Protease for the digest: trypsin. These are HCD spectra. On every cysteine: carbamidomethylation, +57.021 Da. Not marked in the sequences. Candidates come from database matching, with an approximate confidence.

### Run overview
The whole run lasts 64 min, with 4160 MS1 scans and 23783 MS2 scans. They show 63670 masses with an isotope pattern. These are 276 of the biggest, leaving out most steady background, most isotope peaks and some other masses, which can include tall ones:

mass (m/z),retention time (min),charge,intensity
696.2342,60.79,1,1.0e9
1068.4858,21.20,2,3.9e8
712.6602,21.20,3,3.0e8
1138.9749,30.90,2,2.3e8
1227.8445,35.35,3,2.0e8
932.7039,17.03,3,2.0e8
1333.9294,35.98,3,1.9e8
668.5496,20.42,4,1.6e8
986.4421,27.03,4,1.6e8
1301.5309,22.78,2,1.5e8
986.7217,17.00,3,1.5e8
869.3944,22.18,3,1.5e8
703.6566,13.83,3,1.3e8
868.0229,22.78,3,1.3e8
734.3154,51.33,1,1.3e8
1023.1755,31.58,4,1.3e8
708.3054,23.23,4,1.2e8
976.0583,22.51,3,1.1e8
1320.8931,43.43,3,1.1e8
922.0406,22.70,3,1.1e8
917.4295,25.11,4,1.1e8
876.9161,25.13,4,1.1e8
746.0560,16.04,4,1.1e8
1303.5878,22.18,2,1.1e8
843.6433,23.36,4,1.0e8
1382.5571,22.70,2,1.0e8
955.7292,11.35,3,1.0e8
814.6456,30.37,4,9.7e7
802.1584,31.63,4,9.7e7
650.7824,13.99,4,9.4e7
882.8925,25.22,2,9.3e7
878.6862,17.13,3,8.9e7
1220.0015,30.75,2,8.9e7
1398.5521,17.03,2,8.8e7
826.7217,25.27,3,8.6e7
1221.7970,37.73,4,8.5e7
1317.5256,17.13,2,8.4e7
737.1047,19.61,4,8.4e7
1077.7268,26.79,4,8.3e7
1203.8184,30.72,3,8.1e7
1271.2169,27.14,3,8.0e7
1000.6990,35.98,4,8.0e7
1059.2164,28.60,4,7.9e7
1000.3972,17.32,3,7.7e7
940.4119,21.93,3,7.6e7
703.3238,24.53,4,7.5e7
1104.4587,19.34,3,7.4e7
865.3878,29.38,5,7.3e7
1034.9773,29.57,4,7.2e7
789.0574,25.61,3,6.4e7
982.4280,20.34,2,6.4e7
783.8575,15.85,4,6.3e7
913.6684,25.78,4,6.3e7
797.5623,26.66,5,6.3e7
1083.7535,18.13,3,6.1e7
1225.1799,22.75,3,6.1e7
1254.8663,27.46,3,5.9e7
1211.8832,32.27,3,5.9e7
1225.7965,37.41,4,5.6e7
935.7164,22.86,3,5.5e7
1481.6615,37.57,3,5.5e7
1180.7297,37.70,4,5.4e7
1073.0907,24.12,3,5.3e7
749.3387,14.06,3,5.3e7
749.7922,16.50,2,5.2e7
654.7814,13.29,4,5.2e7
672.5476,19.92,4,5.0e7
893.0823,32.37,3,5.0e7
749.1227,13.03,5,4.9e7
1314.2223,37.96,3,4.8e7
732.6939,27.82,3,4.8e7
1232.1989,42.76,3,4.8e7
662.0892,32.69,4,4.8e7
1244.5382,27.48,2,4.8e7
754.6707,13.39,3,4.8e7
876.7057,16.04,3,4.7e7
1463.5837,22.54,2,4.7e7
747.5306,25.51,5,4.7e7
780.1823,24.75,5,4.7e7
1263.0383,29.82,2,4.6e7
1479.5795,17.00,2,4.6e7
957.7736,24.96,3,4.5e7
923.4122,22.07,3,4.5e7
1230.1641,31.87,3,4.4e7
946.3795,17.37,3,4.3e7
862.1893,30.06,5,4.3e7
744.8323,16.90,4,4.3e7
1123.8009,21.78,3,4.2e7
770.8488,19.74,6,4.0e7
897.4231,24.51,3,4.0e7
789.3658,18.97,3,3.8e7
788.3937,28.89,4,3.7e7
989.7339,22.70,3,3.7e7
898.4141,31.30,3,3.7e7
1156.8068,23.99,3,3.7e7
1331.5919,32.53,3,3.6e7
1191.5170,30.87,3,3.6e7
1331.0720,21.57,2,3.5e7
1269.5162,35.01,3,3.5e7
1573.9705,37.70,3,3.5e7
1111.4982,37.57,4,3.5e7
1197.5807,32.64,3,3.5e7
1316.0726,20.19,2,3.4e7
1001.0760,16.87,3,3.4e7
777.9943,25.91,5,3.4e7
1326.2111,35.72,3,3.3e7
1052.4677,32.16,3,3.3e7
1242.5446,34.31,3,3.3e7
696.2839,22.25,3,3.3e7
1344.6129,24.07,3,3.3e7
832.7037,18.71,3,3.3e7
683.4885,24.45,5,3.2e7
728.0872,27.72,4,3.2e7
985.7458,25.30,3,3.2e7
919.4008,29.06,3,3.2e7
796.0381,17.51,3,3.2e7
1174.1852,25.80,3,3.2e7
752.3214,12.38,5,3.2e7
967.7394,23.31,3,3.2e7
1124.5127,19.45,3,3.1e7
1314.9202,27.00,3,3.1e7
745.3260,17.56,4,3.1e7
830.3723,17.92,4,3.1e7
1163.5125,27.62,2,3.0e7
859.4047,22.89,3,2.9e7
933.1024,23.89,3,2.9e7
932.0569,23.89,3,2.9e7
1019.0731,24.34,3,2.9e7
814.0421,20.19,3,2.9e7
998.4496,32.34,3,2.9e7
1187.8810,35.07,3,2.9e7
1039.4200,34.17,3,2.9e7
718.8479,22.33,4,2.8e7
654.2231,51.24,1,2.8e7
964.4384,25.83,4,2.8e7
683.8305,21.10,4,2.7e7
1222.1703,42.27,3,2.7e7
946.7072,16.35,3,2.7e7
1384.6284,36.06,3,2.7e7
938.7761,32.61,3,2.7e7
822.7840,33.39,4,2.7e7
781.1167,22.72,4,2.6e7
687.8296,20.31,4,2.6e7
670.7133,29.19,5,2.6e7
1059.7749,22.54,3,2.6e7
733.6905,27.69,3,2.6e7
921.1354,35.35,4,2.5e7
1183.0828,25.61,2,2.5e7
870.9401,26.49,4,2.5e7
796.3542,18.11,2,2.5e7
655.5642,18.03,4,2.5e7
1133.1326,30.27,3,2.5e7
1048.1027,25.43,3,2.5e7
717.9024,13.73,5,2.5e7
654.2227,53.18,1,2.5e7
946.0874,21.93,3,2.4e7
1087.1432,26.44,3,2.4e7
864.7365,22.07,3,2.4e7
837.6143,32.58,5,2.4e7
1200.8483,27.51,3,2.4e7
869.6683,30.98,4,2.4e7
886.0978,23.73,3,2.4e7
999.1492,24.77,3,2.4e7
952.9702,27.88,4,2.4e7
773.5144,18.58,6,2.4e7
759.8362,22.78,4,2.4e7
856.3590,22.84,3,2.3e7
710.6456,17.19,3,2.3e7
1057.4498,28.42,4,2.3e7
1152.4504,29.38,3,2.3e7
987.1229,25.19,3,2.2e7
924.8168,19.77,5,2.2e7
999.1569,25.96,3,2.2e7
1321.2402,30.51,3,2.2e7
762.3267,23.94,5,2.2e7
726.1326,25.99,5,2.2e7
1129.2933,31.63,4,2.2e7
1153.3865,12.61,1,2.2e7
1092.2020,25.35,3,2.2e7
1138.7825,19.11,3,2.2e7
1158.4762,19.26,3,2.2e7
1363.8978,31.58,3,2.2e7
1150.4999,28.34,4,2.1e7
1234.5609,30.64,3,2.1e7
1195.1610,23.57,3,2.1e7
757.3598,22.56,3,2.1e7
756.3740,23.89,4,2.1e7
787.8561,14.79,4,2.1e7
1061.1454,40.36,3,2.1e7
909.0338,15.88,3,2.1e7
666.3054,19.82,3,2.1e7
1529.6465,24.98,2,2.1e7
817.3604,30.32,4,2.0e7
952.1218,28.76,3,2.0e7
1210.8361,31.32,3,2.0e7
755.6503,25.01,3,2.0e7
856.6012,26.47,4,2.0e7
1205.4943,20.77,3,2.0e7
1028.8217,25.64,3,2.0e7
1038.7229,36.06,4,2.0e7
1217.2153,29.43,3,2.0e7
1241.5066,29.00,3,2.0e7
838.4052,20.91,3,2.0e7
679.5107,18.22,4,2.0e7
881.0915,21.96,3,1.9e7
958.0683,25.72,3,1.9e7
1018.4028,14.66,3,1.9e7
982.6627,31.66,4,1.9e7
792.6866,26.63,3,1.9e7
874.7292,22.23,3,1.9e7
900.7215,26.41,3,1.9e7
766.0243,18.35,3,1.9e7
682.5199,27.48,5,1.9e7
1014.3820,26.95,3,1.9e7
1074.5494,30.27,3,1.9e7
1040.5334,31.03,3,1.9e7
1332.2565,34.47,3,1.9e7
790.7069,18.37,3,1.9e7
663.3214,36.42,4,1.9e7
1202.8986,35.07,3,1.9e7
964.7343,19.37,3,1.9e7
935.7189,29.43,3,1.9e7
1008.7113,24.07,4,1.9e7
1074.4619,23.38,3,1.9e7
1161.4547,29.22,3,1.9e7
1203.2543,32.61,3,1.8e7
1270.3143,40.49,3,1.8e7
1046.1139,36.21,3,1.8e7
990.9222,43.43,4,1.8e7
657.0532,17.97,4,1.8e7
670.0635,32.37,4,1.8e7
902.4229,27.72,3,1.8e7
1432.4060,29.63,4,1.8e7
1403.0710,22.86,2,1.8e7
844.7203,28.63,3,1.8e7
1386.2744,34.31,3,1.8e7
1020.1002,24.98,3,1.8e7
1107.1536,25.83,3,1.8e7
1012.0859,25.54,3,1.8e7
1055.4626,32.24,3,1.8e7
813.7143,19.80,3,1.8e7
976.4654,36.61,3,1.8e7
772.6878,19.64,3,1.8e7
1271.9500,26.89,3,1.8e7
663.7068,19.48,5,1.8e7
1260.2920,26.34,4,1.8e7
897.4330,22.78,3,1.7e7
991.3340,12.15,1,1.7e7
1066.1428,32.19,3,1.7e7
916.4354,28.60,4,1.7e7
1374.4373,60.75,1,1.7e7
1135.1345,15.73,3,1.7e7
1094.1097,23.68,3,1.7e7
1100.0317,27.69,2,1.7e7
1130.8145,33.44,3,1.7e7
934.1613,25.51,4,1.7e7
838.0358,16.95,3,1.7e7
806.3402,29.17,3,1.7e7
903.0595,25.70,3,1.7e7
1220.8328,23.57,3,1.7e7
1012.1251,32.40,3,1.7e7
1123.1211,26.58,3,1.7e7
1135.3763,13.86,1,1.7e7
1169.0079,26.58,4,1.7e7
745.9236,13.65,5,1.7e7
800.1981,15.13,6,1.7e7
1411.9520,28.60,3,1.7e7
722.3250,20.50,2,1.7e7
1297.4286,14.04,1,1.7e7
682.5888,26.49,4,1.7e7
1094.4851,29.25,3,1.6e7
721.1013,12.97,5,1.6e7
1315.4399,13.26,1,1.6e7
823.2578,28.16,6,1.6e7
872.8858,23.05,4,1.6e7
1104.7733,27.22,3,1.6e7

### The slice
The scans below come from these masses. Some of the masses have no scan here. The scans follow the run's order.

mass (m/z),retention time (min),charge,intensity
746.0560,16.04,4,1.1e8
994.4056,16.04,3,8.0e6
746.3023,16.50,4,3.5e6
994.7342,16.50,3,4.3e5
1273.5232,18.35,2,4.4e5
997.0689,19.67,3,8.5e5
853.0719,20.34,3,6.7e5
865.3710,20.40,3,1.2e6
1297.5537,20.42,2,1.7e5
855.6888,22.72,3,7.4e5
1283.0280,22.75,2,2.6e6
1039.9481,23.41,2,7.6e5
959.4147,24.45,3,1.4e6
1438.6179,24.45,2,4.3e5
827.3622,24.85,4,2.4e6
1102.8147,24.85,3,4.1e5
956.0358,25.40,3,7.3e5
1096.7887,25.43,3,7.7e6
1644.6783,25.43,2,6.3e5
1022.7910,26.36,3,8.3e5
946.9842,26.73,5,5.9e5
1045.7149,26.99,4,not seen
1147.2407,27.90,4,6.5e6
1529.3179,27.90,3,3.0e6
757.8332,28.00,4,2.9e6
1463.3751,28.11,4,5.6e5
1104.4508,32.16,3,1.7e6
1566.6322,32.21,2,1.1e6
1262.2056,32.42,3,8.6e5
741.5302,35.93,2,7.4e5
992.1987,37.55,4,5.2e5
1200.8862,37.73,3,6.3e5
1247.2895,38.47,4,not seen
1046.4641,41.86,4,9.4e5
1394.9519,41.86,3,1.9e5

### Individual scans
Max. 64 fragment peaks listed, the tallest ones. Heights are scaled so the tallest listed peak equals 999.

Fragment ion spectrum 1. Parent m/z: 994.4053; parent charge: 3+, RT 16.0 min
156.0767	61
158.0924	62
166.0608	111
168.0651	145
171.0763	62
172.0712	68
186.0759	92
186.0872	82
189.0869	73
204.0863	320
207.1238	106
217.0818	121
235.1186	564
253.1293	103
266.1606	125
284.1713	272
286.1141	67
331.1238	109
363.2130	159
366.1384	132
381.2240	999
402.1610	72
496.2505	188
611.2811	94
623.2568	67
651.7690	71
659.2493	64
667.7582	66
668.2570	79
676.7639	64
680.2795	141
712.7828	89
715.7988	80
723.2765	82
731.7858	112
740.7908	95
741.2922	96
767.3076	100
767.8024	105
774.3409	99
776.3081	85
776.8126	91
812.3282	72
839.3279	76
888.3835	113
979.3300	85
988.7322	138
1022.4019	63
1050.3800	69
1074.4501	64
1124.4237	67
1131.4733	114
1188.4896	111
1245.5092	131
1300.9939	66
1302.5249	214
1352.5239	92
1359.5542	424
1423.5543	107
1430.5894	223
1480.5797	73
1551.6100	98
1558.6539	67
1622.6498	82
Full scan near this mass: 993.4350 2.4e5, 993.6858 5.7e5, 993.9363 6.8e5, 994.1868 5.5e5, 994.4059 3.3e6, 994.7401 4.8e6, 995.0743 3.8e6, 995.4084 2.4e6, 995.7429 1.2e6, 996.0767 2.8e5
Peaks accounted for: internal NA-CO at 158.0924, internal GGG at 172.0712, internal NA at 186.0872, a2 at 189.0869, internal PH-CO at 207.1238, b2 at 217.0818, internal PH at 235.1186, y2-H2O at 266.1606, y2 at 284.1713, b3 at 331.1238, y3-H2O at 363.2130, y3 at 381.2240, b4 at 402.1610, y4 at 496.2505, y5 at 611.2811, y12(2+) at 623.2568, y13(2+) at 651.7690, b17-H2O(2+) at 667.7582, b17-H2O(2+) isotope at 668.2570, b17(2+) at 676.7639, y14(2+) at 680.2795, y15(2+) at 715.7988, b19-H2O(2+) at 731.7858, b19(2+) at 740.7908, b19(2+) isotope at 741.2922, b20-H2O(2+) at 767.3076, b20-NH3(2+) at 767.8024, y6 at 774.3409, b20(2+) at 776.3081, b20(2+) isotope at 776.8126, b8 at 839.3279, y7 at 888.3835, prec-NH3(3+) at 988.7322, b12-NH3 at 1050.3800, y9 at 1074.4501, b13 at 1124.4237, y10 at 1131.4733, y11 at 1188.4896, y12 at 1245.5092, b32(2+) at 1300.9939, y13 at 1302.5249, b17 at 1352.5239, y14 at 1359.5542, b18 at 1423.5543, y15 at 1430.5894, b19 at 1480.5797, b20 at 1551.6100, y17 at 1558.6539, b21 at 1622.6498
First choice: TDNAGDQHGGGGGGGGGAGAAGGGGGGENYDDPHK
How sure: very strong

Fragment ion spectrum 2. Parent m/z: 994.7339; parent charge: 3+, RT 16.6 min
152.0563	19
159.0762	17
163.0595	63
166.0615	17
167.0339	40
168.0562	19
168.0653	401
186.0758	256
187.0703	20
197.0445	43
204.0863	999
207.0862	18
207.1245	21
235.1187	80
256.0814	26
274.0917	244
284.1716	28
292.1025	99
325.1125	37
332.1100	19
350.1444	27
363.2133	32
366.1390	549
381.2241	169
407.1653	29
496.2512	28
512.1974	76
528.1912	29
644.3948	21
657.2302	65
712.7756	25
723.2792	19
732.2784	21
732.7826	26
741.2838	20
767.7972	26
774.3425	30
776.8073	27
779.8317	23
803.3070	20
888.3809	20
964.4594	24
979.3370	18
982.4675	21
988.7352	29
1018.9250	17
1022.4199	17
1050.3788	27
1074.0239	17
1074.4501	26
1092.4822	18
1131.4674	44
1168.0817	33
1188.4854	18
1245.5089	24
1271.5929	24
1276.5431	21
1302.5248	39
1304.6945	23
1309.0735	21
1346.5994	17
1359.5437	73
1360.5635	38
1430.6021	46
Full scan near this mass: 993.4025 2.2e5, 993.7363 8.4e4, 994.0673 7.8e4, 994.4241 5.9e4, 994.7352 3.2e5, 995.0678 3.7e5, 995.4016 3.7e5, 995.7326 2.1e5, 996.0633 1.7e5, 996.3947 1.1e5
Against scan 1, the neutral mass is about 0.99 Da heavier. Shared peaks include that scan's y7, y9, y10, y11, y12, y13, y14 and y15. Shifted by that mass, divided by the ion's charge: scan 1's b3 to 332.1100, b19(2+) to 741.2838, b20(2+) to 776.8073.
Peaks accounted for: y2 at 284.1716, b3 at 332.1100, y3-H2O at 363.2133, y3 at 381.2241, y4 at 496.2512, b18(2+) at 712.7756, b19-H2O(2+) at 732.2784, b19-NH3(2+) at 732.7826, b19(2+) at 741.2838, b20-H2O(2+) at 767.7972, y6 at 774.3425, b20(2+) at 776.8073, y17(2+) at 779.8317, b21-H2O(2+) at 803.3070, y7 at 888.3809, prec-H2O(3+) at 988.7352, b12-H2O at 1050.3788, y9 at 1074.4501, y10 at 1131.4674, y11 at 1188.4854, y12 at 1245.5089, y13 at 1302.5248, y14 at 1359.5437, y15 at 1430.6021
First choice: TDN[+0.9840]AGDQHGGGGGGGGGAGAAGGGGGGENYDDPHK
How sure: strong

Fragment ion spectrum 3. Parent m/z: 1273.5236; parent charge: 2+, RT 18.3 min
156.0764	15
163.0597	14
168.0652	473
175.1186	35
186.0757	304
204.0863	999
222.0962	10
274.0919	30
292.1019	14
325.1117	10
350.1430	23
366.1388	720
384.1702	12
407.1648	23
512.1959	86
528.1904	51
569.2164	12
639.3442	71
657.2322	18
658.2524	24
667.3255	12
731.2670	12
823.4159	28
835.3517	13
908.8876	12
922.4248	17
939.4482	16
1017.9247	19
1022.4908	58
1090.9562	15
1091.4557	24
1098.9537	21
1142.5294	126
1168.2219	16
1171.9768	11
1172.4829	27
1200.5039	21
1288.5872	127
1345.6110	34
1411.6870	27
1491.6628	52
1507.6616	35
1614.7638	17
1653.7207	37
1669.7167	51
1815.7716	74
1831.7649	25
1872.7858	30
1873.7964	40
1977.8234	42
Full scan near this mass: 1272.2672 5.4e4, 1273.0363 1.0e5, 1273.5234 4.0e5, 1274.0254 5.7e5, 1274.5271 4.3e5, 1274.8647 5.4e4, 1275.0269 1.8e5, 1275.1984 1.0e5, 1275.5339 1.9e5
Peaks accounted for: HexNAc-2H2O at 168.0652, y1 at 175.1186, HexNAc-H2O at 186.0757, HexNAc at 204.0863, HexHexNAc at 366.1388, HexHexNAcFuc at 512.1959, Hex2HexNAc at 528.1904, y5 at 639.3442, Y4(2+) at 835.3517, Y0 at 939.4482, Y1 at 1142.5294, Y1+Fuc at 1288.5872, Y2 at 1345.6110, Y2+Fuc at 1491.6628, Y3 at 1507.6616, Y4 at 1669.7167, Y5 at 1831.7649
First choice: ANDTSYIR carrying about 1607 Da of N-glycan of unsettled composition
How sure: strong

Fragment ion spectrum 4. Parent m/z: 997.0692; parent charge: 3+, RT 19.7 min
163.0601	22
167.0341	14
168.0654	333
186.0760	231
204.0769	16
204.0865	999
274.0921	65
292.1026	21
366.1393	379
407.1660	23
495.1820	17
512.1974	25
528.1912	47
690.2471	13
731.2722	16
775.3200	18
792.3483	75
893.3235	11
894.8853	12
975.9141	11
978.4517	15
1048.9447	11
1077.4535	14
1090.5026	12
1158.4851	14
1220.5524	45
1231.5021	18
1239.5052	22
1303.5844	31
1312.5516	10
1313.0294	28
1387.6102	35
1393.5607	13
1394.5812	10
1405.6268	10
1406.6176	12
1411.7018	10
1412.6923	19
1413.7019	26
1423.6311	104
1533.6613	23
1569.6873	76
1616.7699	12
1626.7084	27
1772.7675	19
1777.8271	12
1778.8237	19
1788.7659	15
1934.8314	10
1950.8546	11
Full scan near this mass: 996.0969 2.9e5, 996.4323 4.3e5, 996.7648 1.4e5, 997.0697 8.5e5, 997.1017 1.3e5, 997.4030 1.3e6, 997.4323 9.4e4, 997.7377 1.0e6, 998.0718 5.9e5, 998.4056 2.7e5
Peaks accounted for: HexNAc-2H2O at 168.0654, HexNAc-H2O at 186.0760, HexNAc at 204.0865, HexHexNAc at 366.1393, y3 at 495.1820, HexHexNAcFuc at 512.1974, Hex2HexNAc at 528.1912, y6-NH3 at 775.3200, y6 at 792.3483, Y3(2+) at 894.8853, Y4(2+) at 975.9141, y8 at 978.4517, Y0 at 1220.5524, Y1 at 1423.6311, Y1+Fuc at 1569.6873, Y2 at 1626.7084, Y2+Fuc at 1772.7675, Y3 at 1788.7659
First choice: NQSVPLSCCR with an N-glycan of about 1769 Da, composition not settled
How sure: strong

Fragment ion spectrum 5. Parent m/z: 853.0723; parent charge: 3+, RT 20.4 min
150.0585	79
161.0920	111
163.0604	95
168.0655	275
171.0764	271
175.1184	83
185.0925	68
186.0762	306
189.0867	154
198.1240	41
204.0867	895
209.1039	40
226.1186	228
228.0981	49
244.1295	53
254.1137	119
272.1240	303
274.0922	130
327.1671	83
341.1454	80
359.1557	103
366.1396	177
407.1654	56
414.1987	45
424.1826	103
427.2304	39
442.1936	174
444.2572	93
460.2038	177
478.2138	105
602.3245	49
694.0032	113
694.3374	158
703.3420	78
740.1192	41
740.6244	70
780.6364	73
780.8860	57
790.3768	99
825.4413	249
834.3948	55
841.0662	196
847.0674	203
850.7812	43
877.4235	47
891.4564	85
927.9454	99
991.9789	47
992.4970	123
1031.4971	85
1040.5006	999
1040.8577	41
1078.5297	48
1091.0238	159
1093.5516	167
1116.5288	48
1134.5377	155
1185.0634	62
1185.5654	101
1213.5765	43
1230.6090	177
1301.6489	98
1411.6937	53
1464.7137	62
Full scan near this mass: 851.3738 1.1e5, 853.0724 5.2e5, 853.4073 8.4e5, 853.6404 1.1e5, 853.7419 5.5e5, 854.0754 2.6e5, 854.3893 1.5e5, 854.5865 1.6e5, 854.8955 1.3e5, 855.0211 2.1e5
Peaks accounted for: a2 at 161.0920, b2-H2O at 171.0764, y1 at 175.1184, b2 at 189.0867, internal PQ-CO at 198.1240, internal AH at 209.1039, internal PQ at 226.1186, b3-H2O at 272.1240, internal TPQ at 327.1671, b4-H2O at 359.1557, internal STPQ at 414.1987, y4-NH3 at 427.2304, y4 at 444.2572, b5-H2O at 460.2038, b5 at 478.2138, y6 at 602.3245, y23(3+) at 790.3768, prec-H2O(3+) at 847.0674, y17(2+) at 877.4235, y9 at 891.4564, y18(2+) at 927.9454, y19(2+) at 991.9789, y10 at 992.4970, y20-H2O(2+) at 1031.4971, y20(2+) at 1040.5006, y21(2+) at 1091.0238, y11 at 1093.5516, y22(2+) at 1134.5377, y23(2+) at 1185.0634, y23(2+) isotope at 1185.5654, y12-NH3 at 1213.5765, y12 at 1230.6090, y13 at 1301.6489, y14 at 1464.7137
First choice: STTSTPQTSTTYAHTTSTTSAPTAR
How sure: very strong

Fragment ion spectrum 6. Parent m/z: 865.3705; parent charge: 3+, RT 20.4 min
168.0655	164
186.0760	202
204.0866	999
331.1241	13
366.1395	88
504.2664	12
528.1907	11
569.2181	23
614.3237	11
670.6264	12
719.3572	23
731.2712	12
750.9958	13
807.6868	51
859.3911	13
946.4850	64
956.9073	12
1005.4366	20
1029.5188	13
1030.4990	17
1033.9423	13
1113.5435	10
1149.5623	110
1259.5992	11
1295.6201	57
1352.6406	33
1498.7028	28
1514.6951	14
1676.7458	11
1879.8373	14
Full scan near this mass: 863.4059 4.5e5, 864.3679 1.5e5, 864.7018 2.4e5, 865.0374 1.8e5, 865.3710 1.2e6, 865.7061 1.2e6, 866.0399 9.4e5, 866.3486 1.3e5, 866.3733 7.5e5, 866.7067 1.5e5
Peaks accounted for: HexNAc-2H2O at 168.0655, HexNAc-H2O at 186.0760, HexNAc at 204.0866, internal SQD at 331.1241, HexHexNAc at 366.1395, y4 at 504.2664, Hex2HexNAc at 528.1907, y5-H2O at 614.3237, y6 at 719.3572, Y0 at 946.4850, Y1 at 1149.5623, Y1+Fuc at 1295.6201, Y2 at 1352.6406, Y2+Fuc at 1498.7028, Y3 at 1514.6951, Y4 at 1676.7458
First choice: N[+1647.6132]ISQDLEK
How sure: strong

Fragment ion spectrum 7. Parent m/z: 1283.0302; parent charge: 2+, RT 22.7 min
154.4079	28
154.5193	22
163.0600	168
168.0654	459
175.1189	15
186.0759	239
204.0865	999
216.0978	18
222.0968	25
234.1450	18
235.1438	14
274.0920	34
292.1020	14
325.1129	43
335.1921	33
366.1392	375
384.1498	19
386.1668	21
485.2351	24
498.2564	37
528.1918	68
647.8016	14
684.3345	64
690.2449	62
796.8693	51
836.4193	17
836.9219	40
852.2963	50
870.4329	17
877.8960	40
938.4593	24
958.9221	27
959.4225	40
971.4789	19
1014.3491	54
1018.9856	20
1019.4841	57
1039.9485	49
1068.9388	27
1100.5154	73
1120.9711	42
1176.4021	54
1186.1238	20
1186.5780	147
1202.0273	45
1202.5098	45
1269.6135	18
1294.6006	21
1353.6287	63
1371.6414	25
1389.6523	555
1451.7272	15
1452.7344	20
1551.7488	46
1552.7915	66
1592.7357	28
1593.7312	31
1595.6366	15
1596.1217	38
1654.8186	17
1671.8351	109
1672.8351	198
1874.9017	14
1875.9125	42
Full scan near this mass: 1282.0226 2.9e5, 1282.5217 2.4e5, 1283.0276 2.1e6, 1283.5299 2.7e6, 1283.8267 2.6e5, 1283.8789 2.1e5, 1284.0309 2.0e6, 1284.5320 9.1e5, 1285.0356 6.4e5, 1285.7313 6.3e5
Peaks accounted for: HexNAc-2H2O at 168.0654, HexNAc-H2O at 186.0759, HexNAc at 204.0865, b2 at 216.0978, y2 at 234.1450, y3 at 335.1921, HexHexNAc at 366.1392, b4-H2O at 386.1668, b5-H2O at 485.2351, y4 at 498.2564, Hex2HexNAc at 528.1918, y5 at 684.3345, Y2(2+) at 796.8693, y7 at 870.4329, Y3(2+) at 877.8960, Y4(2+) at 958.9221, Y4(2+) isotope at 959.4225, y8 at 971.4789, Y5(2+) at 1039.9485, Y0 at 1186.5780, Y1 at 1389.6523, Y2 at 1592.7357, Y2 isotope at 1593.7312
First choice: NTTSVWYTSK with an N-glycan of about 1378 Da, composition not settled
How sure: strong

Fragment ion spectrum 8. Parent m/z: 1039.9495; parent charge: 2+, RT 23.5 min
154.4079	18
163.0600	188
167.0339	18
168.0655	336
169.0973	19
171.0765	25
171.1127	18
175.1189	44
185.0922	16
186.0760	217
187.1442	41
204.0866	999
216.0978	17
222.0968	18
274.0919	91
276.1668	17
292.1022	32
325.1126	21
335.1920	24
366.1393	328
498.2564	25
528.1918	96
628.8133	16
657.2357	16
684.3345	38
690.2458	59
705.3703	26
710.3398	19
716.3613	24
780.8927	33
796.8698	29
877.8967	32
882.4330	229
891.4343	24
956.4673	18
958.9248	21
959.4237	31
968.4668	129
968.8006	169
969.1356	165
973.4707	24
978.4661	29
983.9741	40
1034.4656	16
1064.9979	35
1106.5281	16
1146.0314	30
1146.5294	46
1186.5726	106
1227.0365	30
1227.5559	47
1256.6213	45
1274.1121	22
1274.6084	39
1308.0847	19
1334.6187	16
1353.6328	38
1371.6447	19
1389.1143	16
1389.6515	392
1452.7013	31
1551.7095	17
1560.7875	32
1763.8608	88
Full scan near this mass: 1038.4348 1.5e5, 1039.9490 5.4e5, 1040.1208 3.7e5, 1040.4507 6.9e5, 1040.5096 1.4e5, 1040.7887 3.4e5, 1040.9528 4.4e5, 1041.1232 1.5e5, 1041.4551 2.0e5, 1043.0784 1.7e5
Peaks accounted for: HexNAc-2H2O at 168.0655, HexNAc-H2O at 186.0760, HexNAc at 204.0866, b2 at 216.0978, y3 at 335.1920, HexHexNAc at 366.1393, y4 at 498.2564, Hex2HexNAc at 528.1918, y5 at 684.3345, Y2(2+) at 796.8698, Y3(2+) at 877.8967, Y4(2+) at 958.9248, Y4(2+) isotope at 959.4237, Y0 at 1186.5726, Y1 at 1389.6515
First choice: NTTSVWYTSK plus an N-glycan near 892 Da; its composition is open
How sure: strong

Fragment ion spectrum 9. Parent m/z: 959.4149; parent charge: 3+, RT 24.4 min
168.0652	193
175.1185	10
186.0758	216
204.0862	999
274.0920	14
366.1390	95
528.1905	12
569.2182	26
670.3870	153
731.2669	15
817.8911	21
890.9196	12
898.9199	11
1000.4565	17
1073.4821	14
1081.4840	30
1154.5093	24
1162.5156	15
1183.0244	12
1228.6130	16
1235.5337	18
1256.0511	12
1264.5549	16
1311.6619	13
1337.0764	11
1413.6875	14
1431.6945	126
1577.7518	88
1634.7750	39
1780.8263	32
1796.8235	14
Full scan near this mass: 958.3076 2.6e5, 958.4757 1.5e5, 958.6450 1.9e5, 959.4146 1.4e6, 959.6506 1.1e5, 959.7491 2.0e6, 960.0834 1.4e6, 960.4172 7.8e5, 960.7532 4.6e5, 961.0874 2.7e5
Peaks accounted for: HexNAc-2H2O at 168.0652, y1 at 175.1185, HexNAc-H2O at 186.0758, HexNAc at 204.0862, HexHexNAc at 366.1390, Hex2HexNAc at 528.1905, y6 at 670.3870, Y2(2+) at 817.8911, Y2+Fuc(2+) at 890.9196, Y3(2+) at 898.9199, Y0 at 1228.6130, Y1 at 1431.6945, Y1+Fuc at 1577.7518, Y2 at 1634.7750, Y2+Fuc at 1780.8263, Y3 at 1796.8235
First choice: EN[+1647.6132]ISDPTSPLR
How sure: strong

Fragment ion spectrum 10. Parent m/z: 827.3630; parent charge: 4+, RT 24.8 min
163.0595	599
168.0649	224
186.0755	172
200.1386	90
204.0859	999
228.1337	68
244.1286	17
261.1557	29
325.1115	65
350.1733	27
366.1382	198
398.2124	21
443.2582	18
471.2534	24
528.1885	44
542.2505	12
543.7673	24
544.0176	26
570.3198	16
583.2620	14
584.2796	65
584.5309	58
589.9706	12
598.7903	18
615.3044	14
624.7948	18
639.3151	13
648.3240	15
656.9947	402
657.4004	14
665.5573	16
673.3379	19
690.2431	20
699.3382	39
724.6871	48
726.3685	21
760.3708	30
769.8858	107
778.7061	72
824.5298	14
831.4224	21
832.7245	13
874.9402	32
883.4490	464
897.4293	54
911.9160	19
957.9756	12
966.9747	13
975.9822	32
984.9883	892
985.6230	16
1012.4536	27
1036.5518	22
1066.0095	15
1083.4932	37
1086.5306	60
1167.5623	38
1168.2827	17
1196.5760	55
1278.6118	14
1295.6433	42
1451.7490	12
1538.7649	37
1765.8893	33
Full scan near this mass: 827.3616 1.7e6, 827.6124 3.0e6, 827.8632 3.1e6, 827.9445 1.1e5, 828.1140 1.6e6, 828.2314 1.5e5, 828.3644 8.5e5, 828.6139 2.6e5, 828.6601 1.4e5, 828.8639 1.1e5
Peaks accounted for: HexNAc-2H2O at 168.0649, HexNAc-H2O at 186.0755, a2 at 200.1386, HexNAc at 204.0859, b2 at 228.1337, y2-NH3 at 244.1286, y2 at 261.1557, HexHexNAc at 366.1382, y3 at 398.2124, a5 at 443.2582, b5 at 471.2534, Hex2HexNAc at 528.1885, y10(2+) at 542.2505, Y2(4+) at 543.7673, Y2(4+) isotope at 544.0176, b6 at 570.3198, Y3(4+) at 584.2796, Y3(4+) isotope at 584.5309, y11(2+) at 598.7903, Y4(4+) at 624.7948, y12-H2O(2+) at 639.3151, y12(2+) at 648.3240, Y1(3+) at 656.9947, y6 at 673.3379, Y2(3+) at 724.6871, y14(2+) at 726.3685, y7 at 760.3708, y15(2+) at 769.8858, Y3(3+) at 778.7061, Y4(3+) at 832.7245, Y0(2+) at 883.4490, y8 at 897.4293, Y1(2+) at 984.9883, y9 at 1012.4536, y10 at 1083.4932, Y2(2+) at 1086.5306, Y3(2+) at 1167.5623, y11 at 1196.5760, y12-NH3 at 1278.6118, y12 at 1295.6433, y15 at 1538.7649, Y0 at 1765.8893
First choice: N[+1540.5285]ISGVVLADHSGAFHNK
How sure: strong

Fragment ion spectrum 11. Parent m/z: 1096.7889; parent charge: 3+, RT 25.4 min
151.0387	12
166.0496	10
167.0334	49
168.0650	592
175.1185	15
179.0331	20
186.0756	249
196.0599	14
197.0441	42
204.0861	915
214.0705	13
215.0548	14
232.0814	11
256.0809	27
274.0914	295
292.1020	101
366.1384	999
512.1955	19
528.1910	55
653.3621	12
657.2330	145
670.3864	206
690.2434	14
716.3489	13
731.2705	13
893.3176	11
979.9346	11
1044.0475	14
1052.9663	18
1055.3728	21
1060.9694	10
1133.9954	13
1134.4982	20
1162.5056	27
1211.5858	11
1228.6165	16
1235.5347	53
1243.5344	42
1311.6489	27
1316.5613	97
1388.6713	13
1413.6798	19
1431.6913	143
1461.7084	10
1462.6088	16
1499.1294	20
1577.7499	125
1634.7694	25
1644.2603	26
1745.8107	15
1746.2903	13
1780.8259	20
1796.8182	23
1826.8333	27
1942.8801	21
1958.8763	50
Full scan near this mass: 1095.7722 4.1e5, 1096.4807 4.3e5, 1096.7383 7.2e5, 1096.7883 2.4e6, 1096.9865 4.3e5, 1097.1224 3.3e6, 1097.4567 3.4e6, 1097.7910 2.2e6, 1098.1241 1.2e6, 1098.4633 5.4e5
Peaks accounted for: HexNAc-2H2O at 168.0650, y1 at 175.1185, HexNAc-H2O at 186.0756, HexNAc at 204.0861, NeuAc-H2O at 274.0914, NeuAc at 292.1020, HexHexNAc at 366.1384, HexHexNAcFuc at 512.1955, Hex2HexNAc at 528.1910, y6-NH3 at 653.3621, HexHexNAcNeuAc at 657.2330, y6 at 670.3864, Y1(2+) at 716.3489, Y4(2+) at 979.9346, Y5(2+) at 1060.9694, Y0 at 1228.6165, Y1 at 1431.6913, Y1+Fuc at 1577.7499, Y2 at 1634.7694, Y2+Fuc at 1780.8259, Y3 at 1796.8182, Y4 at 1958.8763
First choice: EN[+2059.7349]ISDPTSPLR
How sure: strong

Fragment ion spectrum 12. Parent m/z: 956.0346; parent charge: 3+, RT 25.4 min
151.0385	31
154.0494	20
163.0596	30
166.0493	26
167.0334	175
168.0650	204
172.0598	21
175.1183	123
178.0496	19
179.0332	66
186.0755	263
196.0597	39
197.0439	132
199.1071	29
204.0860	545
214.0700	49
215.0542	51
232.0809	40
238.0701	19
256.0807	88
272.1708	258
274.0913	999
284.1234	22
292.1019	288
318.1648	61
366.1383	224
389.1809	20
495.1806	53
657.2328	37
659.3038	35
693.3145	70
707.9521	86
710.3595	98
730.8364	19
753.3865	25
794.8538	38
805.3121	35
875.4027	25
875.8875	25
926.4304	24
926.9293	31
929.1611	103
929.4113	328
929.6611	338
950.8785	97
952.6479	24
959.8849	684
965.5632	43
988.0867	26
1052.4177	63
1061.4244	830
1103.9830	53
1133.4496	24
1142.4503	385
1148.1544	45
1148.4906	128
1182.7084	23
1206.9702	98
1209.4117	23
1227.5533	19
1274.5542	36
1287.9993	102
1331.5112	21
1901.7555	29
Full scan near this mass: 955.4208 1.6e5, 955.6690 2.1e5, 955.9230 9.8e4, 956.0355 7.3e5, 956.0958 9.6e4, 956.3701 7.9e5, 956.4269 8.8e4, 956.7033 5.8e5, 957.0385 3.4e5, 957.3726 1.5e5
Peaks accounted for: -
First choice: no reliable match

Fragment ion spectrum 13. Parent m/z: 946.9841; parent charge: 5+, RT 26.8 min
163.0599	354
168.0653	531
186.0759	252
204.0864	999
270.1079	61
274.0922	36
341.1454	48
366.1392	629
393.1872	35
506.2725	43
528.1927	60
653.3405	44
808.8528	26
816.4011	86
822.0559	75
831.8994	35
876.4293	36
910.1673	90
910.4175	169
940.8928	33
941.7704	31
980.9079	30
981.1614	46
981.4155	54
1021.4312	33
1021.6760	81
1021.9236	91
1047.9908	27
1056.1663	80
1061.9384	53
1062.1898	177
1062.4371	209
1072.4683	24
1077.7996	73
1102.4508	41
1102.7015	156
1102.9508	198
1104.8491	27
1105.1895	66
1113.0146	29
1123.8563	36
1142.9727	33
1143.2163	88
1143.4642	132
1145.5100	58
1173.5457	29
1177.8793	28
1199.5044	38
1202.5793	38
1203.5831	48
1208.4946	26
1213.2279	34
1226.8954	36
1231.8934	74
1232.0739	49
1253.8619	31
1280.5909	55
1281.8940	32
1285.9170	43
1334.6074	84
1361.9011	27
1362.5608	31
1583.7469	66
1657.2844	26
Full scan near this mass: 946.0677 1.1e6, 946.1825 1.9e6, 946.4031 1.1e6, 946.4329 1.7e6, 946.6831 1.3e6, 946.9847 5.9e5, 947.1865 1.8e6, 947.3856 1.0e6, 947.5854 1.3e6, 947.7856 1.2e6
Peaks accounted for: -
First choice: none found

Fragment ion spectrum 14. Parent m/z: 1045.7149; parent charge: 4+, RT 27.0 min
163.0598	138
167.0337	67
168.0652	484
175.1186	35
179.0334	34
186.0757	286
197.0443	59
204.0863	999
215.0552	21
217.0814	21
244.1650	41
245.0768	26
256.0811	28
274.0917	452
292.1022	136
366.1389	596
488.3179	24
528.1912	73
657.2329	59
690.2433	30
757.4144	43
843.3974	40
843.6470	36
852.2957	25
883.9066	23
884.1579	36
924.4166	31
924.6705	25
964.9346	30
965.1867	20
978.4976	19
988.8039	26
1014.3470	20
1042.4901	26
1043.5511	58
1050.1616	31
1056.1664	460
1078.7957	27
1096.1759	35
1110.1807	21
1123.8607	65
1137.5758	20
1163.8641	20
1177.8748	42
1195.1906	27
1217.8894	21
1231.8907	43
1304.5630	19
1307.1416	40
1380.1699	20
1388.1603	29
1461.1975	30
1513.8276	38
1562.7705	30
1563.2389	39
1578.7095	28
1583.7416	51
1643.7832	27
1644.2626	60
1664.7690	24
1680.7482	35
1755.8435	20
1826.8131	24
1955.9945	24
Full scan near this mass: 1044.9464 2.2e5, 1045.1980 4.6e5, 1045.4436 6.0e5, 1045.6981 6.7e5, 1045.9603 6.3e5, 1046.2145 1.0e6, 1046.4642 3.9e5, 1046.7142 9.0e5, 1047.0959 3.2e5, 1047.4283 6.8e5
Peaks accounted for: -
First choice: unknown

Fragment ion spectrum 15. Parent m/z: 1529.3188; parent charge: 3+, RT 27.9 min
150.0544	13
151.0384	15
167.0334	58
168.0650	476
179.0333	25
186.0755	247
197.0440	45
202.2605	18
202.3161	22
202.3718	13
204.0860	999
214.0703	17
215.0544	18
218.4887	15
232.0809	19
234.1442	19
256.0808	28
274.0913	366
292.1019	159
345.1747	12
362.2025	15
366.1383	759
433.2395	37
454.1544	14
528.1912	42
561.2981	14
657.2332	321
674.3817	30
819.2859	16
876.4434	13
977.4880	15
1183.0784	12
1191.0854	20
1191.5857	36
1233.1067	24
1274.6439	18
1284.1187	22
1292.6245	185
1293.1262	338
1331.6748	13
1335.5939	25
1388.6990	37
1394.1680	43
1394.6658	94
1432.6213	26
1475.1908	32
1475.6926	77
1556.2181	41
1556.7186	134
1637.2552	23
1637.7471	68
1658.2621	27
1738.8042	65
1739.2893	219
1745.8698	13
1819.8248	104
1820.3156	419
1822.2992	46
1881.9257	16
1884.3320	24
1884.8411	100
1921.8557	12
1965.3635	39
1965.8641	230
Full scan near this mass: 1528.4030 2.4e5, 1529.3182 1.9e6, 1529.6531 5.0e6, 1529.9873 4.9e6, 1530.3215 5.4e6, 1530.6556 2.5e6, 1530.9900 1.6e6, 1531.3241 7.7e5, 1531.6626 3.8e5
Peaks accounted for: HexNAc-2H2O at 168.0650, HexNAc-H2O at 186.0755, HexNAc at 204.0860, y2 at 234.1442, NeuAc-H2O at 274.0913, NeuAc at 292.1019, y3-NH3 at 345.1747, y3 at 362.2025, HexHexNAc at 366.1383, y4 at 433.2395, Hex2HexNAc at 528.1912, y5 at 561.2981, HexHexNAcNeuAc at 657.2332, y6 at 674.3817, y8 at 876.4434, y9 at 977.4880, Y0(2+) at 1191.0854, Y0(2+) isotope at 1191.5857, Y1(2+) at 1292.6245, Y1(2+) isotope at 1293.1262, y13 at 1331.6748, y14 at 1388.6990, Y2(2+) at 1394.1680, Y2(2+) isotope at 1394.6658, Y3(2+) at 1475.1908, Y3(2+) isotope at 1475.6926, Y4(2+) at 1556.2181, Y4(2+) isotope at 1556.7186, Y5(2+) at 1637.2552, Y5(2+) isotope at 1637.7471, y18 at 1881.9257
First choice: NN[+2204.7724]ATVHEQVGGPSLTSDLQAQSK
How sure: strong

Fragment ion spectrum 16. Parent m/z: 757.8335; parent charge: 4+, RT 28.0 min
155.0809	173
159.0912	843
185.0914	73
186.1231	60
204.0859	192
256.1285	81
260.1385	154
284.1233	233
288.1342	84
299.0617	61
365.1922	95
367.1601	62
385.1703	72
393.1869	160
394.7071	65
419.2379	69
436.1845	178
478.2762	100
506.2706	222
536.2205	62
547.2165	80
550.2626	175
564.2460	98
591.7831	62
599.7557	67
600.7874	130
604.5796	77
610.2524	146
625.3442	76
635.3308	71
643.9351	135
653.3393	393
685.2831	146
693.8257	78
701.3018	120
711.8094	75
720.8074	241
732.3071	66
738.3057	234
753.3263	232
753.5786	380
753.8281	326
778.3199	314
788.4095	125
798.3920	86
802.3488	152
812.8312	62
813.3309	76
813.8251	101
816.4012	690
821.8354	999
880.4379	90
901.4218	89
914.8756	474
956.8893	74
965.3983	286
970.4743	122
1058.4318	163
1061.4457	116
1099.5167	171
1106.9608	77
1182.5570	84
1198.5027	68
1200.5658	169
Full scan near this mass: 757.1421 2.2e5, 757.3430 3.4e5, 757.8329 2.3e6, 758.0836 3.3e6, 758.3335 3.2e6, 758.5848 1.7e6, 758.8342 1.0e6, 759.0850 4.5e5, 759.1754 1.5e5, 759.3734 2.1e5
Peaks accounted for: internal PG at 155.0809, imm W at 159.0912, b2 at 185.0914, b3 at 256.1285, internal TW-CO at 260.1385, internal PGE at 284.1233, internal TW at 288.1342, a4 at 365.1922, internal PGET at 385.1703, b4 at 393.1869, internal PAHL at 419.2379, y3 at 436.1845, a5 at 478.2762, b5 at 506.2706, y4-NH3 at 547.2165, b10(2+) at 550.2626, y4 at 564.2460, b11-H2O(2+) at 591.7831, y9(2+) at 599.7557, b11(2+) at 600.7874, y15(3+) at 610.2524, a6 at 625.3442, b6-H2O at 635.3308, y16(3+) at 643.9351, b6 at 653.3393, y11(2+) at 685.2831, b12(2+) at 693.8257, y5 at 701.3018, y24(4+) at 711.8094, y12(2+) at 720.8074, y19(3+) at 738.3057, prec-H2O(4+) at 753.3263, prec-NH3(4+) at 753.5786, prec-NH3(4+) isotope at 753.8281, y13(2+) at 778.3199, a7 at 788.4095, b7-H2O at 798.3920, y6 at 802.3488, y14-H2O(2+) at 812.8312, y14-H2O(2+) isotope at 813.3309, y14-H2O(2+) 2nd isotope at 813.8251, b7 at 816.4012, y14(2+) at 821.8354, y7 at 901.4218, y15(2+) at 914.8756, y16-NH3(2+) at 956.8893, y16(2+) at 965.3983, b9 at 970.4743, y18(2+) at 1058.4318, y8 at 1061.4457, b10 at 1099.5167, y19(2+) at 1106.9608, b11-H2O at 1182.5570, y9 at 1198.5027, b11 at 1200.5658
First choice: SPAHLFYPGETWSDAGNHCVTHQCEK
How sure: very strong

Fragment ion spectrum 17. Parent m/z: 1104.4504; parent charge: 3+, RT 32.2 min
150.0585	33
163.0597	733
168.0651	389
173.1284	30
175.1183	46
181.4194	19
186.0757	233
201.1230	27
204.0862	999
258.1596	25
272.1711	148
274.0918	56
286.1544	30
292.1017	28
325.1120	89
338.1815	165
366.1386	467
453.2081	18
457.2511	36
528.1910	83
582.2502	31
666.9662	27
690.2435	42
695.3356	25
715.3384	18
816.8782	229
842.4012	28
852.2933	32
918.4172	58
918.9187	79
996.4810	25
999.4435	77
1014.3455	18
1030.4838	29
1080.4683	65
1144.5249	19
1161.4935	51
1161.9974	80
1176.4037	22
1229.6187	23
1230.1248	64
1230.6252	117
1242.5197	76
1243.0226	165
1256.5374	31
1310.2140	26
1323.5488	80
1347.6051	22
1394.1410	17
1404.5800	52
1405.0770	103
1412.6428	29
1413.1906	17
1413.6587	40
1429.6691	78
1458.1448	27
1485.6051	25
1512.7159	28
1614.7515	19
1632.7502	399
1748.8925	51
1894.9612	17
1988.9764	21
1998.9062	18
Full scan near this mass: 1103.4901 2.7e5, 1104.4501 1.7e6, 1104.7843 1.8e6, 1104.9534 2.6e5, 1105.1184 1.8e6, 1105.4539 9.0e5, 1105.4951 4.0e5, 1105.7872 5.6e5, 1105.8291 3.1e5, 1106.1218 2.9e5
Peaks accounted for: HexNAc-2H2O at 168.0651, y1 at 175.1183, HexNAc-H2O at 186.0757, HexNAc at 204.0862, a2 at 258.1596, NeuAc-H2O at 274.0918, b2 at 286.1544, NeuAc at 292.1017, y2 at 338.1815, HexHexNAc at 366.1386, y3 at 453.2081, Hex2HexNAc at 528.1910, y4 at 582.2502, y5 at 695.3356, Y0(2+) at 715.3384, Y1(2+) at 816.8782, y6 at 842.4012, Y2(2+) at 918.4172, Y2(2+) isotope at 918.9187, Y3(2+) at 999.4435, y8 at 1030.4838, Y4(2+) at 1080.4683, y9 at 1144.5249, Y5(2+) at 1161.4935, Y5(2+) isotope at 1161.9974, Y0 at 1429.6691, Y1 at 1632.7502
First choice: VWNSTFIEDYR with an N-glycan of about 1882 Da, composition not settled
How sure: strong

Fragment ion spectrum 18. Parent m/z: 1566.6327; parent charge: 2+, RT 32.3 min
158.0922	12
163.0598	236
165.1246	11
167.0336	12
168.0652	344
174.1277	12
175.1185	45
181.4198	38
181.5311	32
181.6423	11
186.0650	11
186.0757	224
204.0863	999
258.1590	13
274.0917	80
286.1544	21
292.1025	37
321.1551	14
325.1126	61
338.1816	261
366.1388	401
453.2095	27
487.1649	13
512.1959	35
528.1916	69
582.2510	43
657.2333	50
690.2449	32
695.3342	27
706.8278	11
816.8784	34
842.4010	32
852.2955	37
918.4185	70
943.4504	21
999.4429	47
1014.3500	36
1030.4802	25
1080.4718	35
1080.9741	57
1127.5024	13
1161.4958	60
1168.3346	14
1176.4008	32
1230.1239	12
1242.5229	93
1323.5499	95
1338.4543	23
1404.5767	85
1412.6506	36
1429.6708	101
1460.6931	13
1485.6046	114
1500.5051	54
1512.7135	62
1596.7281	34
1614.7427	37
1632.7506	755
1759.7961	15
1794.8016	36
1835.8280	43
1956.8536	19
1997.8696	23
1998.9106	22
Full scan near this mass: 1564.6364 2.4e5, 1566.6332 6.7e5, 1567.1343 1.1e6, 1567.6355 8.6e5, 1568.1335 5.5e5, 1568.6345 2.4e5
Peaks accounted for: y1-NH3 at 158.0922, HexNAc-2H2O at 168.0652, y1 at 175.1185, HexNAc-H2O at 186.0757, HexNAc at 204.0863, a2 at 258.1590, b2 at 286.1544, y2-NH3 at 321.1551, y2 at 338.1816, HexHexNAc at 366.1388, y3 at 453.2095, Hex2HexNAc at 528.1916, y4 at 582.2510, y5 at 695.3342, Y1(2+) at 816.8784, y6 at 842.4010, Y2(2+) at 918.4185, y7 at 943.4504, Y3(2+) at 999.4429, y8 at 1030.4802, Y4(2+) at 1080.4718, Y4(2+) isotope at 1080.9741, y9-NH3 at 1127.5024, Y5(2+) at 1161.4958, Y0 at 1429.6708, Y1 at 1632.7506, Y2 at 1835.8280, Y3 at 1997.8696
First choice: VWNSTFIEDYR, glycosylated (about 1703 Da of glycan, composition uncertain)
How sure: strong

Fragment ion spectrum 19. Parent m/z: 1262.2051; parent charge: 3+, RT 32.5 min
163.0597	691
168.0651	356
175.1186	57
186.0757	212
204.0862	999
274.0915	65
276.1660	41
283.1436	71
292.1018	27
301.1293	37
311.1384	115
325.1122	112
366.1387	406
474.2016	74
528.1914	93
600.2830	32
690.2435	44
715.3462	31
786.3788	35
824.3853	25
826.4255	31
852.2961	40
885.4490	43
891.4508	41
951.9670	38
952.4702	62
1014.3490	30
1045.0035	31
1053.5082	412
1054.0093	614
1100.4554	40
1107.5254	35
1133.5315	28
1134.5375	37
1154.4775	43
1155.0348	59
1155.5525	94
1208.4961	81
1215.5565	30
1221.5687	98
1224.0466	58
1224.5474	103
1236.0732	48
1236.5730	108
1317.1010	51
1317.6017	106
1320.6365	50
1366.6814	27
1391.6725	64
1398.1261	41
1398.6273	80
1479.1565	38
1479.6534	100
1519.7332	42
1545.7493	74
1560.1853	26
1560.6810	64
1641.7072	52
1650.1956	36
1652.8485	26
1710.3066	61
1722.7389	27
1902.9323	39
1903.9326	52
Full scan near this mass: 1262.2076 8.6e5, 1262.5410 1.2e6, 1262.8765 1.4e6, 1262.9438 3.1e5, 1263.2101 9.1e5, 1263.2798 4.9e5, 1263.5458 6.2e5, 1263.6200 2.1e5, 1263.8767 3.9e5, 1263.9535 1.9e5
Peaks accounted for: HexNAc-2H2O at 168.0651, y1 at 175.1186, HexNAc-H2O at 186.0757, HexNAc at 204.0862, NeuAc-H2O at 274.0915, y2 at 276.1660, a2 at 283.1436, NeuAc at 292.1018, b2 at 311.1384, HexHexNAc at 366.1387, b3 at 474.2016, Hex2HexNAc at 528.1914, b5 at 715.3462, b6 at 786.3788, Y3(3+) at 824.3853, b7 at 885.4490, Y0(2+) at 951.9670, Y0(2+) isotope at 952.4702, Y1(2+) at 1053.5082, Y1(2+) isotope at 1054.0093, b10 at 1215.5565, Y3(2+) at 1236.0732, Y3(2+) isotope at 1236.5730, Y4(2+) at 1317.1010, Y4(2+) isotope at 1317.6017, Y5(2+) at 1398.1261, Y5(2+) isotope at 1398.6273, Y0 at 1902.9323, Y0 isotope at 1903.9326
First choice: YFYLQAVNSEGQNLTR carrying about 1882 Da of N-glycan of unsettled composition
How sure: strong

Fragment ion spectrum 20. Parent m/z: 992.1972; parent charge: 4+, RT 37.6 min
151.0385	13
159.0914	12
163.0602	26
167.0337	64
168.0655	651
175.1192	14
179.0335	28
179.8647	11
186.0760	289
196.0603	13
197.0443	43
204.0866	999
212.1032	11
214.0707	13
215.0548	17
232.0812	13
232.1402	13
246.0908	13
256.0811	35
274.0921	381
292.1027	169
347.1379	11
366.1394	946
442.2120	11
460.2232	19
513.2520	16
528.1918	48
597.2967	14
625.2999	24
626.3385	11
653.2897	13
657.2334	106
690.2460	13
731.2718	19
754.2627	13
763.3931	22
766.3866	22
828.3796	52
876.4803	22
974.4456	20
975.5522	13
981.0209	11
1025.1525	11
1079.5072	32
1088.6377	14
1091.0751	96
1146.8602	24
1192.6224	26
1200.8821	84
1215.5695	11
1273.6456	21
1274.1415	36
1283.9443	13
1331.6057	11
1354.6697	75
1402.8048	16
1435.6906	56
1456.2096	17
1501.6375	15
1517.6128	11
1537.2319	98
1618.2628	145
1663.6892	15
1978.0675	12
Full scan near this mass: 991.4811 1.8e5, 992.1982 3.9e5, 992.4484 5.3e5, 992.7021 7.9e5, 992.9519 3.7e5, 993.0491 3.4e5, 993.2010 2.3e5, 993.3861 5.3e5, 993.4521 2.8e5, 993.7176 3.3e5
Peaks accounted for: HexNAc-2H2O at 168.0655, y1 at 175.1192, HexNAc-H2O at 186.0760, HexNAc at 204.0866, HexHexNAc at 366.1394, y4 at 513.2520, Hex2HexNAc at 528.1918, y5 at 626.3385, y6 at 763.3931, y7 at 876.4803, y8 at 975.5522, y9 at 1088.6377, Y1(2+) at 1091.0751, Y2(2+) at 1192.6224, Y3(2+) at 1273.6456, Y3(2+) isotope at 1274.1415, Y4(2+) at 1354.6697, y12 at 1402.8048, Y5(2+) at 1435.6906, Y0 at 1978.0675
First choice: NSFNISNLLVLHLSHNR, glycosylated (about 1988 Da of glycan, composition uncertain)
How sure: strong

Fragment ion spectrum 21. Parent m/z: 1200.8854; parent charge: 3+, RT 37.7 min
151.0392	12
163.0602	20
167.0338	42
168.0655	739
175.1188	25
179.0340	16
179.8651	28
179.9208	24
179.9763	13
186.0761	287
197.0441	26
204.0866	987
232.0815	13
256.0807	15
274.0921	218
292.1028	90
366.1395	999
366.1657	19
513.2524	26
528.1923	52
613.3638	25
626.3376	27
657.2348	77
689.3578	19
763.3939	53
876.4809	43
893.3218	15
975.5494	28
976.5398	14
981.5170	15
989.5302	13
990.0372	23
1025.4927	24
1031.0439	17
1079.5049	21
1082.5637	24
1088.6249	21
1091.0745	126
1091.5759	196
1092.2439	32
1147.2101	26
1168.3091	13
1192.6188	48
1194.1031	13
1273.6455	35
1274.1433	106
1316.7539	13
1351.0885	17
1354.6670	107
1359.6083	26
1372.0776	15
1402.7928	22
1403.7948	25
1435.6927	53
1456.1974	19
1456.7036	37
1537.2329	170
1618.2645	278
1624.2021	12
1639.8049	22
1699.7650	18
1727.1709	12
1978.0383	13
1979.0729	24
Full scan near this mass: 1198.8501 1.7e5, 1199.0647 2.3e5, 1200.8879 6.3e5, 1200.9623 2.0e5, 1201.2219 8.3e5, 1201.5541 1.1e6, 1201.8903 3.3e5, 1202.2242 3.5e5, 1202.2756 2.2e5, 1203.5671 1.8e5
Peaks accounted for: HexNAc-2H2O at 168.0655, y1 at 175.1188, HexNAc-H2O at 186.0761, HexNAc at 204.0866, HexHexNAc at 366.1395, y4 at 513.2524, Hex2HexNAc at 528.1923, y5 at 626.3376, y6 at 763.3939, y7 at 876.4809, y8 at 975.5494, Y0(2+) at 989.5302, Y0(2+) isotope at 990.0372, y9 at 1088.6249, Y1(2+) at 1091.0745, Y1(2+) isotope at 1091.5759, Y2(2+) at 1192.6188, Y3(2+) at 1273.6455, Y4(2+) at 1354.6670, y12 at 1402.7928, y12 isotope at 1403.7948, Y5(2+) at 1435.6927
First choice: NSFNISNLLVLHLSHNR carrying about 1623 Da of N-glycan of unsettled composition
How sure: strong

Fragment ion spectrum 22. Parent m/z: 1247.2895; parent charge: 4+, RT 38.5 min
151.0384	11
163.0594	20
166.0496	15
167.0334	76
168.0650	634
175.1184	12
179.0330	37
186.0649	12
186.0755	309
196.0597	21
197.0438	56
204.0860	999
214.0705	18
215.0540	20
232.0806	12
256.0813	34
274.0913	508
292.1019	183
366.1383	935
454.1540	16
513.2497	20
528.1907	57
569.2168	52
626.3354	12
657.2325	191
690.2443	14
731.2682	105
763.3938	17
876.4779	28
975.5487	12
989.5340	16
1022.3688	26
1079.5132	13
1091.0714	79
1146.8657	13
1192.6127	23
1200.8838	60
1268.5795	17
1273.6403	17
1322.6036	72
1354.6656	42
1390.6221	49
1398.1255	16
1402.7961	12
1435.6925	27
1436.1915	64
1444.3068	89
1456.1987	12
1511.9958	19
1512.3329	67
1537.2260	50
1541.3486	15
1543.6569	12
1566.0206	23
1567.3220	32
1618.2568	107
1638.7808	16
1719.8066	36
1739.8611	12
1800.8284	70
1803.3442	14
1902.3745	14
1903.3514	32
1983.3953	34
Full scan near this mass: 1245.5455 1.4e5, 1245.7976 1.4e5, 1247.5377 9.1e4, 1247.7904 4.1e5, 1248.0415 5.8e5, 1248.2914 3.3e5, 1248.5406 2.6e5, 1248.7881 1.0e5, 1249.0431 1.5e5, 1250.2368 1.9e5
Peaks accounted for: HexNAc-2H2O at 168.0650, y1 at 175.1184, HexNAc-H2O at 186.0755, HexNAc at 204.0860, NeuAc-H2O at 274.0913, NeuAc at 292.1019, HexHexNAc at 366.1383, y4 at 513.2497, Hex2HexNAc at 528.1907, y5 at 626.3354, HexHexNAcNeuAc at 657.2325, y6 at 763.3938, y7 at 876.4779, y8 at 975.5487, Y0(2+) at 989.5340, Y1(2+) at 1091.0714, Y2(2+) at 1192.6127, Y3(2+) at 1273.6403, Y4(2+) at 1354.6656, y12 at 1402.7961, Y5(2+) at 1435.6925, Y5(2+) isotope at 1436.1915
First choice: NSFNISNLLVLHLSHNR plus an N-glycan near 3008 Da; its composition is open
How sure: strong

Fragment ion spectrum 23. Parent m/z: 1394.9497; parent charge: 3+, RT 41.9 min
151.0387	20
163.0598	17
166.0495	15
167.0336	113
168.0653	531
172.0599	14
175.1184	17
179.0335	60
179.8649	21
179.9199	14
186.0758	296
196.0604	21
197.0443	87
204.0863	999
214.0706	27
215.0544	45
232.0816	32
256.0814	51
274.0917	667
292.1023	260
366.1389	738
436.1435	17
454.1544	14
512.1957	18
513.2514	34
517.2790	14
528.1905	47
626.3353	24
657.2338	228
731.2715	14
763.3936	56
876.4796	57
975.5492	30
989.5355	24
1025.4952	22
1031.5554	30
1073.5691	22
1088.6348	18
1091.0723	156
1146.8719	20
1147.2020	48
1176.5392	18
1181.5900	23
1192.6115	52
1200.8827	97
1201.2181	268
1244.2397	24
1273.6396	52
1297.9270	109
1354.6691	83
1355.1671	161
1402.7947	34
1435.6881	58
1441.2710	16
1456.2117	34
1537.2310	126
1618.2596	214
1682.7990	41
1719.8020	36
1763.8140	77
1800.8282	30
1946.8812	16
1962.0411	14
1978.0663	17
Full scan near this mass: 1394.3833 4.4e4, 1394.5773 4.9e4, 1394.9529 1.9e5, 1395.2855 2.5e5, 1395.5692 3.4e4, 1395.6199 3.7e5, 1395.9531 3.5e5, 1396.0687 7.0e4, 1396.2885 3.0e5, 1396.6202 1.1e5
Peaks accounted for: HexNAc-2H2O at 168.0653, y1 at 175.1184, HexNAc-H2O at 186.0758, HexNAc at 204.0863, NeuAc-H2O at 274.0917, NeuAc at 292.1023, HexHexNAc at 366.1389, y4 at 513.2514, Hex2HexNAc at 528.1905, y5 at 626.3353, HexHexNAcNeuAc at 657.2338, y6 at 763.3936, y7 at 876.4796, y8 at 975.5492, Y0(2+) at 989.5355, y9 at 1088.6348, Y1(2+) at 1091.0723, Y2(2+) at 1192.6115, Y3(2+) at 1273.6396, Y4(2+) at 1354.6691, Y4(2+) isotope at 1355.1671, y12 at 1402.7947, Y5(2+) at 1435.6881, Y0 at 1978.0663
First choice: NSFNISNLLVLHLSHNR carrying about 2205 Da of N-glycan of unsettled composition
How sure: strong

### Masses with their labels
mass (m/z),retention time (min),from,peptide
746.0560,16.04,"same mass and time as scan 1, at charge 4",TDNAGDQHGGGGGGGGGAGAAGGGGGGENYDDPHK
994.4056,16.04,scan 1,TDNAGDQHGGGGGGGGGAGAAGGGGGGENYDDPHK
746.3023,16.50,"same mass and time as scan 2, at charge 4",TDN[+0.9840]AGDQHGGGGGGGGGAGAAGGGGGGENYDDPHK
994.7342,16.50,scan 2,TDN[+0.9840]AGDQHGGGGGGGGGAGAAGGGGGGENYDDPHK
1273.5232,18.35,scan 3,"ANDTSYIR with an N-glycan of about 1607 Da, composition not settled"
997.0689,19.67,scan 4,"NQSVPLSCCR, glycosylated (about 1769 Da of glycan, composition uncertain)"
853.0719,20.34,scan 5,STTSTPQTSTTYAHTTSTTSAPTAR
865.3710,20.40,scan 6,N[+1647.6132]ISQDLEK
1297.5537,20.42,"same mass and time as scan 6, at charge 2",N[+1647.6132]ISQDLEK
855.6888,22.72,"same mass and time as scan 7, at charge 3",NTTSVWYTSK carrying about 1378 Da of N-glycan of unsettled composition
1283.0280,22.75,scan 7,NTTSVWYTSK carrying about 1378 Da of N-glycan of unsettled composition
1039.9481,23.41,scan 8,"NTTSVWYTSK, glycosylated (about 892 Da of glycan, composition uncertain)"
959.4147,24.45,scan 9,EN[+1647.6132]ISDPTSPLR
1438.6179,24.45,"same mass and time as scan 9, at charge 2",EN[+1647.6132]ISDPTSPLR
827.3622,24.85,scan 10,N[+1540.5285]ISGVVLADHSGAFHNK
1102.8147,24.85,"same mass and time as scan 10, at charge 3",N[+1540.5285]ISGVVLADHSGAFHNK
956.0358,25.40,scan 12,unassigned
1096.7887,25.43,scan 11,EN[+2059.7349]ISDPTSPLR
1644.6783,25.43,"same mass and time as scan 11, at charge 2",EN[+2059.7349]ISDPTSPLR
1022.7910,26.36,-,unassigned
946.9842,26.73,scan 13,unassigned
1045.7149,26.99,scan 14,unassigned
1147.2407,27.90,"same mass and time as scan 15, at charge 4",NN[+2204.7724]ATVHEQVGGPSLTSDLQAQSK
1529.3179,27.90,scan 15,NN[+2204.7724]ATVHEQVGGPSLTSDLQAQSK
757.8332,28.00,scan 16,SPAHLFYPGETWSDAGNHCVTHQCEK
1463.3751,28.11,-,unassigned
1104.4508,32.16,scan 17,"VWNSTFIEDYR with an N-glycan of about 1882 Da, composition not settled"
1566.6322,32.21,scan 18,"VWNSTFIEDYR with an N-glycan of about 1703 Da, composition not settled"
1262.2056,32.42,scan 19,"YFYLQAVNSEGQNLTR, glycosylated (about 1882 Da of glycan, composition uncertain)"
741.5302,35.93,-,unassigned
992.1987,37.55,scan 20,NSFNISNLLVLHLSHNR plus an N-glycan near 1988 Da; its composition is open
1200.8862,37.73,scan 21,NSFNISNLLVLHLSHNR carrying about 1623 Da of N-glycan of unsettled composition
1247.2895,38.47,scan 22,NSFNISNLLVLHLSHNR carrying about 3008 Da of N-glycan of unsettled composition
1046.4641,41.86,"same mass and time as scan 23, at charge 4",NSFNISNLLVLHLSHNR carrying about 2205 Da of N-glycan of unsettled composition
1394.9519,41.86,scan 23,"NSFNISNLLVLHLSHNR, glycosylated (about 2205 Da of glycan, composition uncertain)"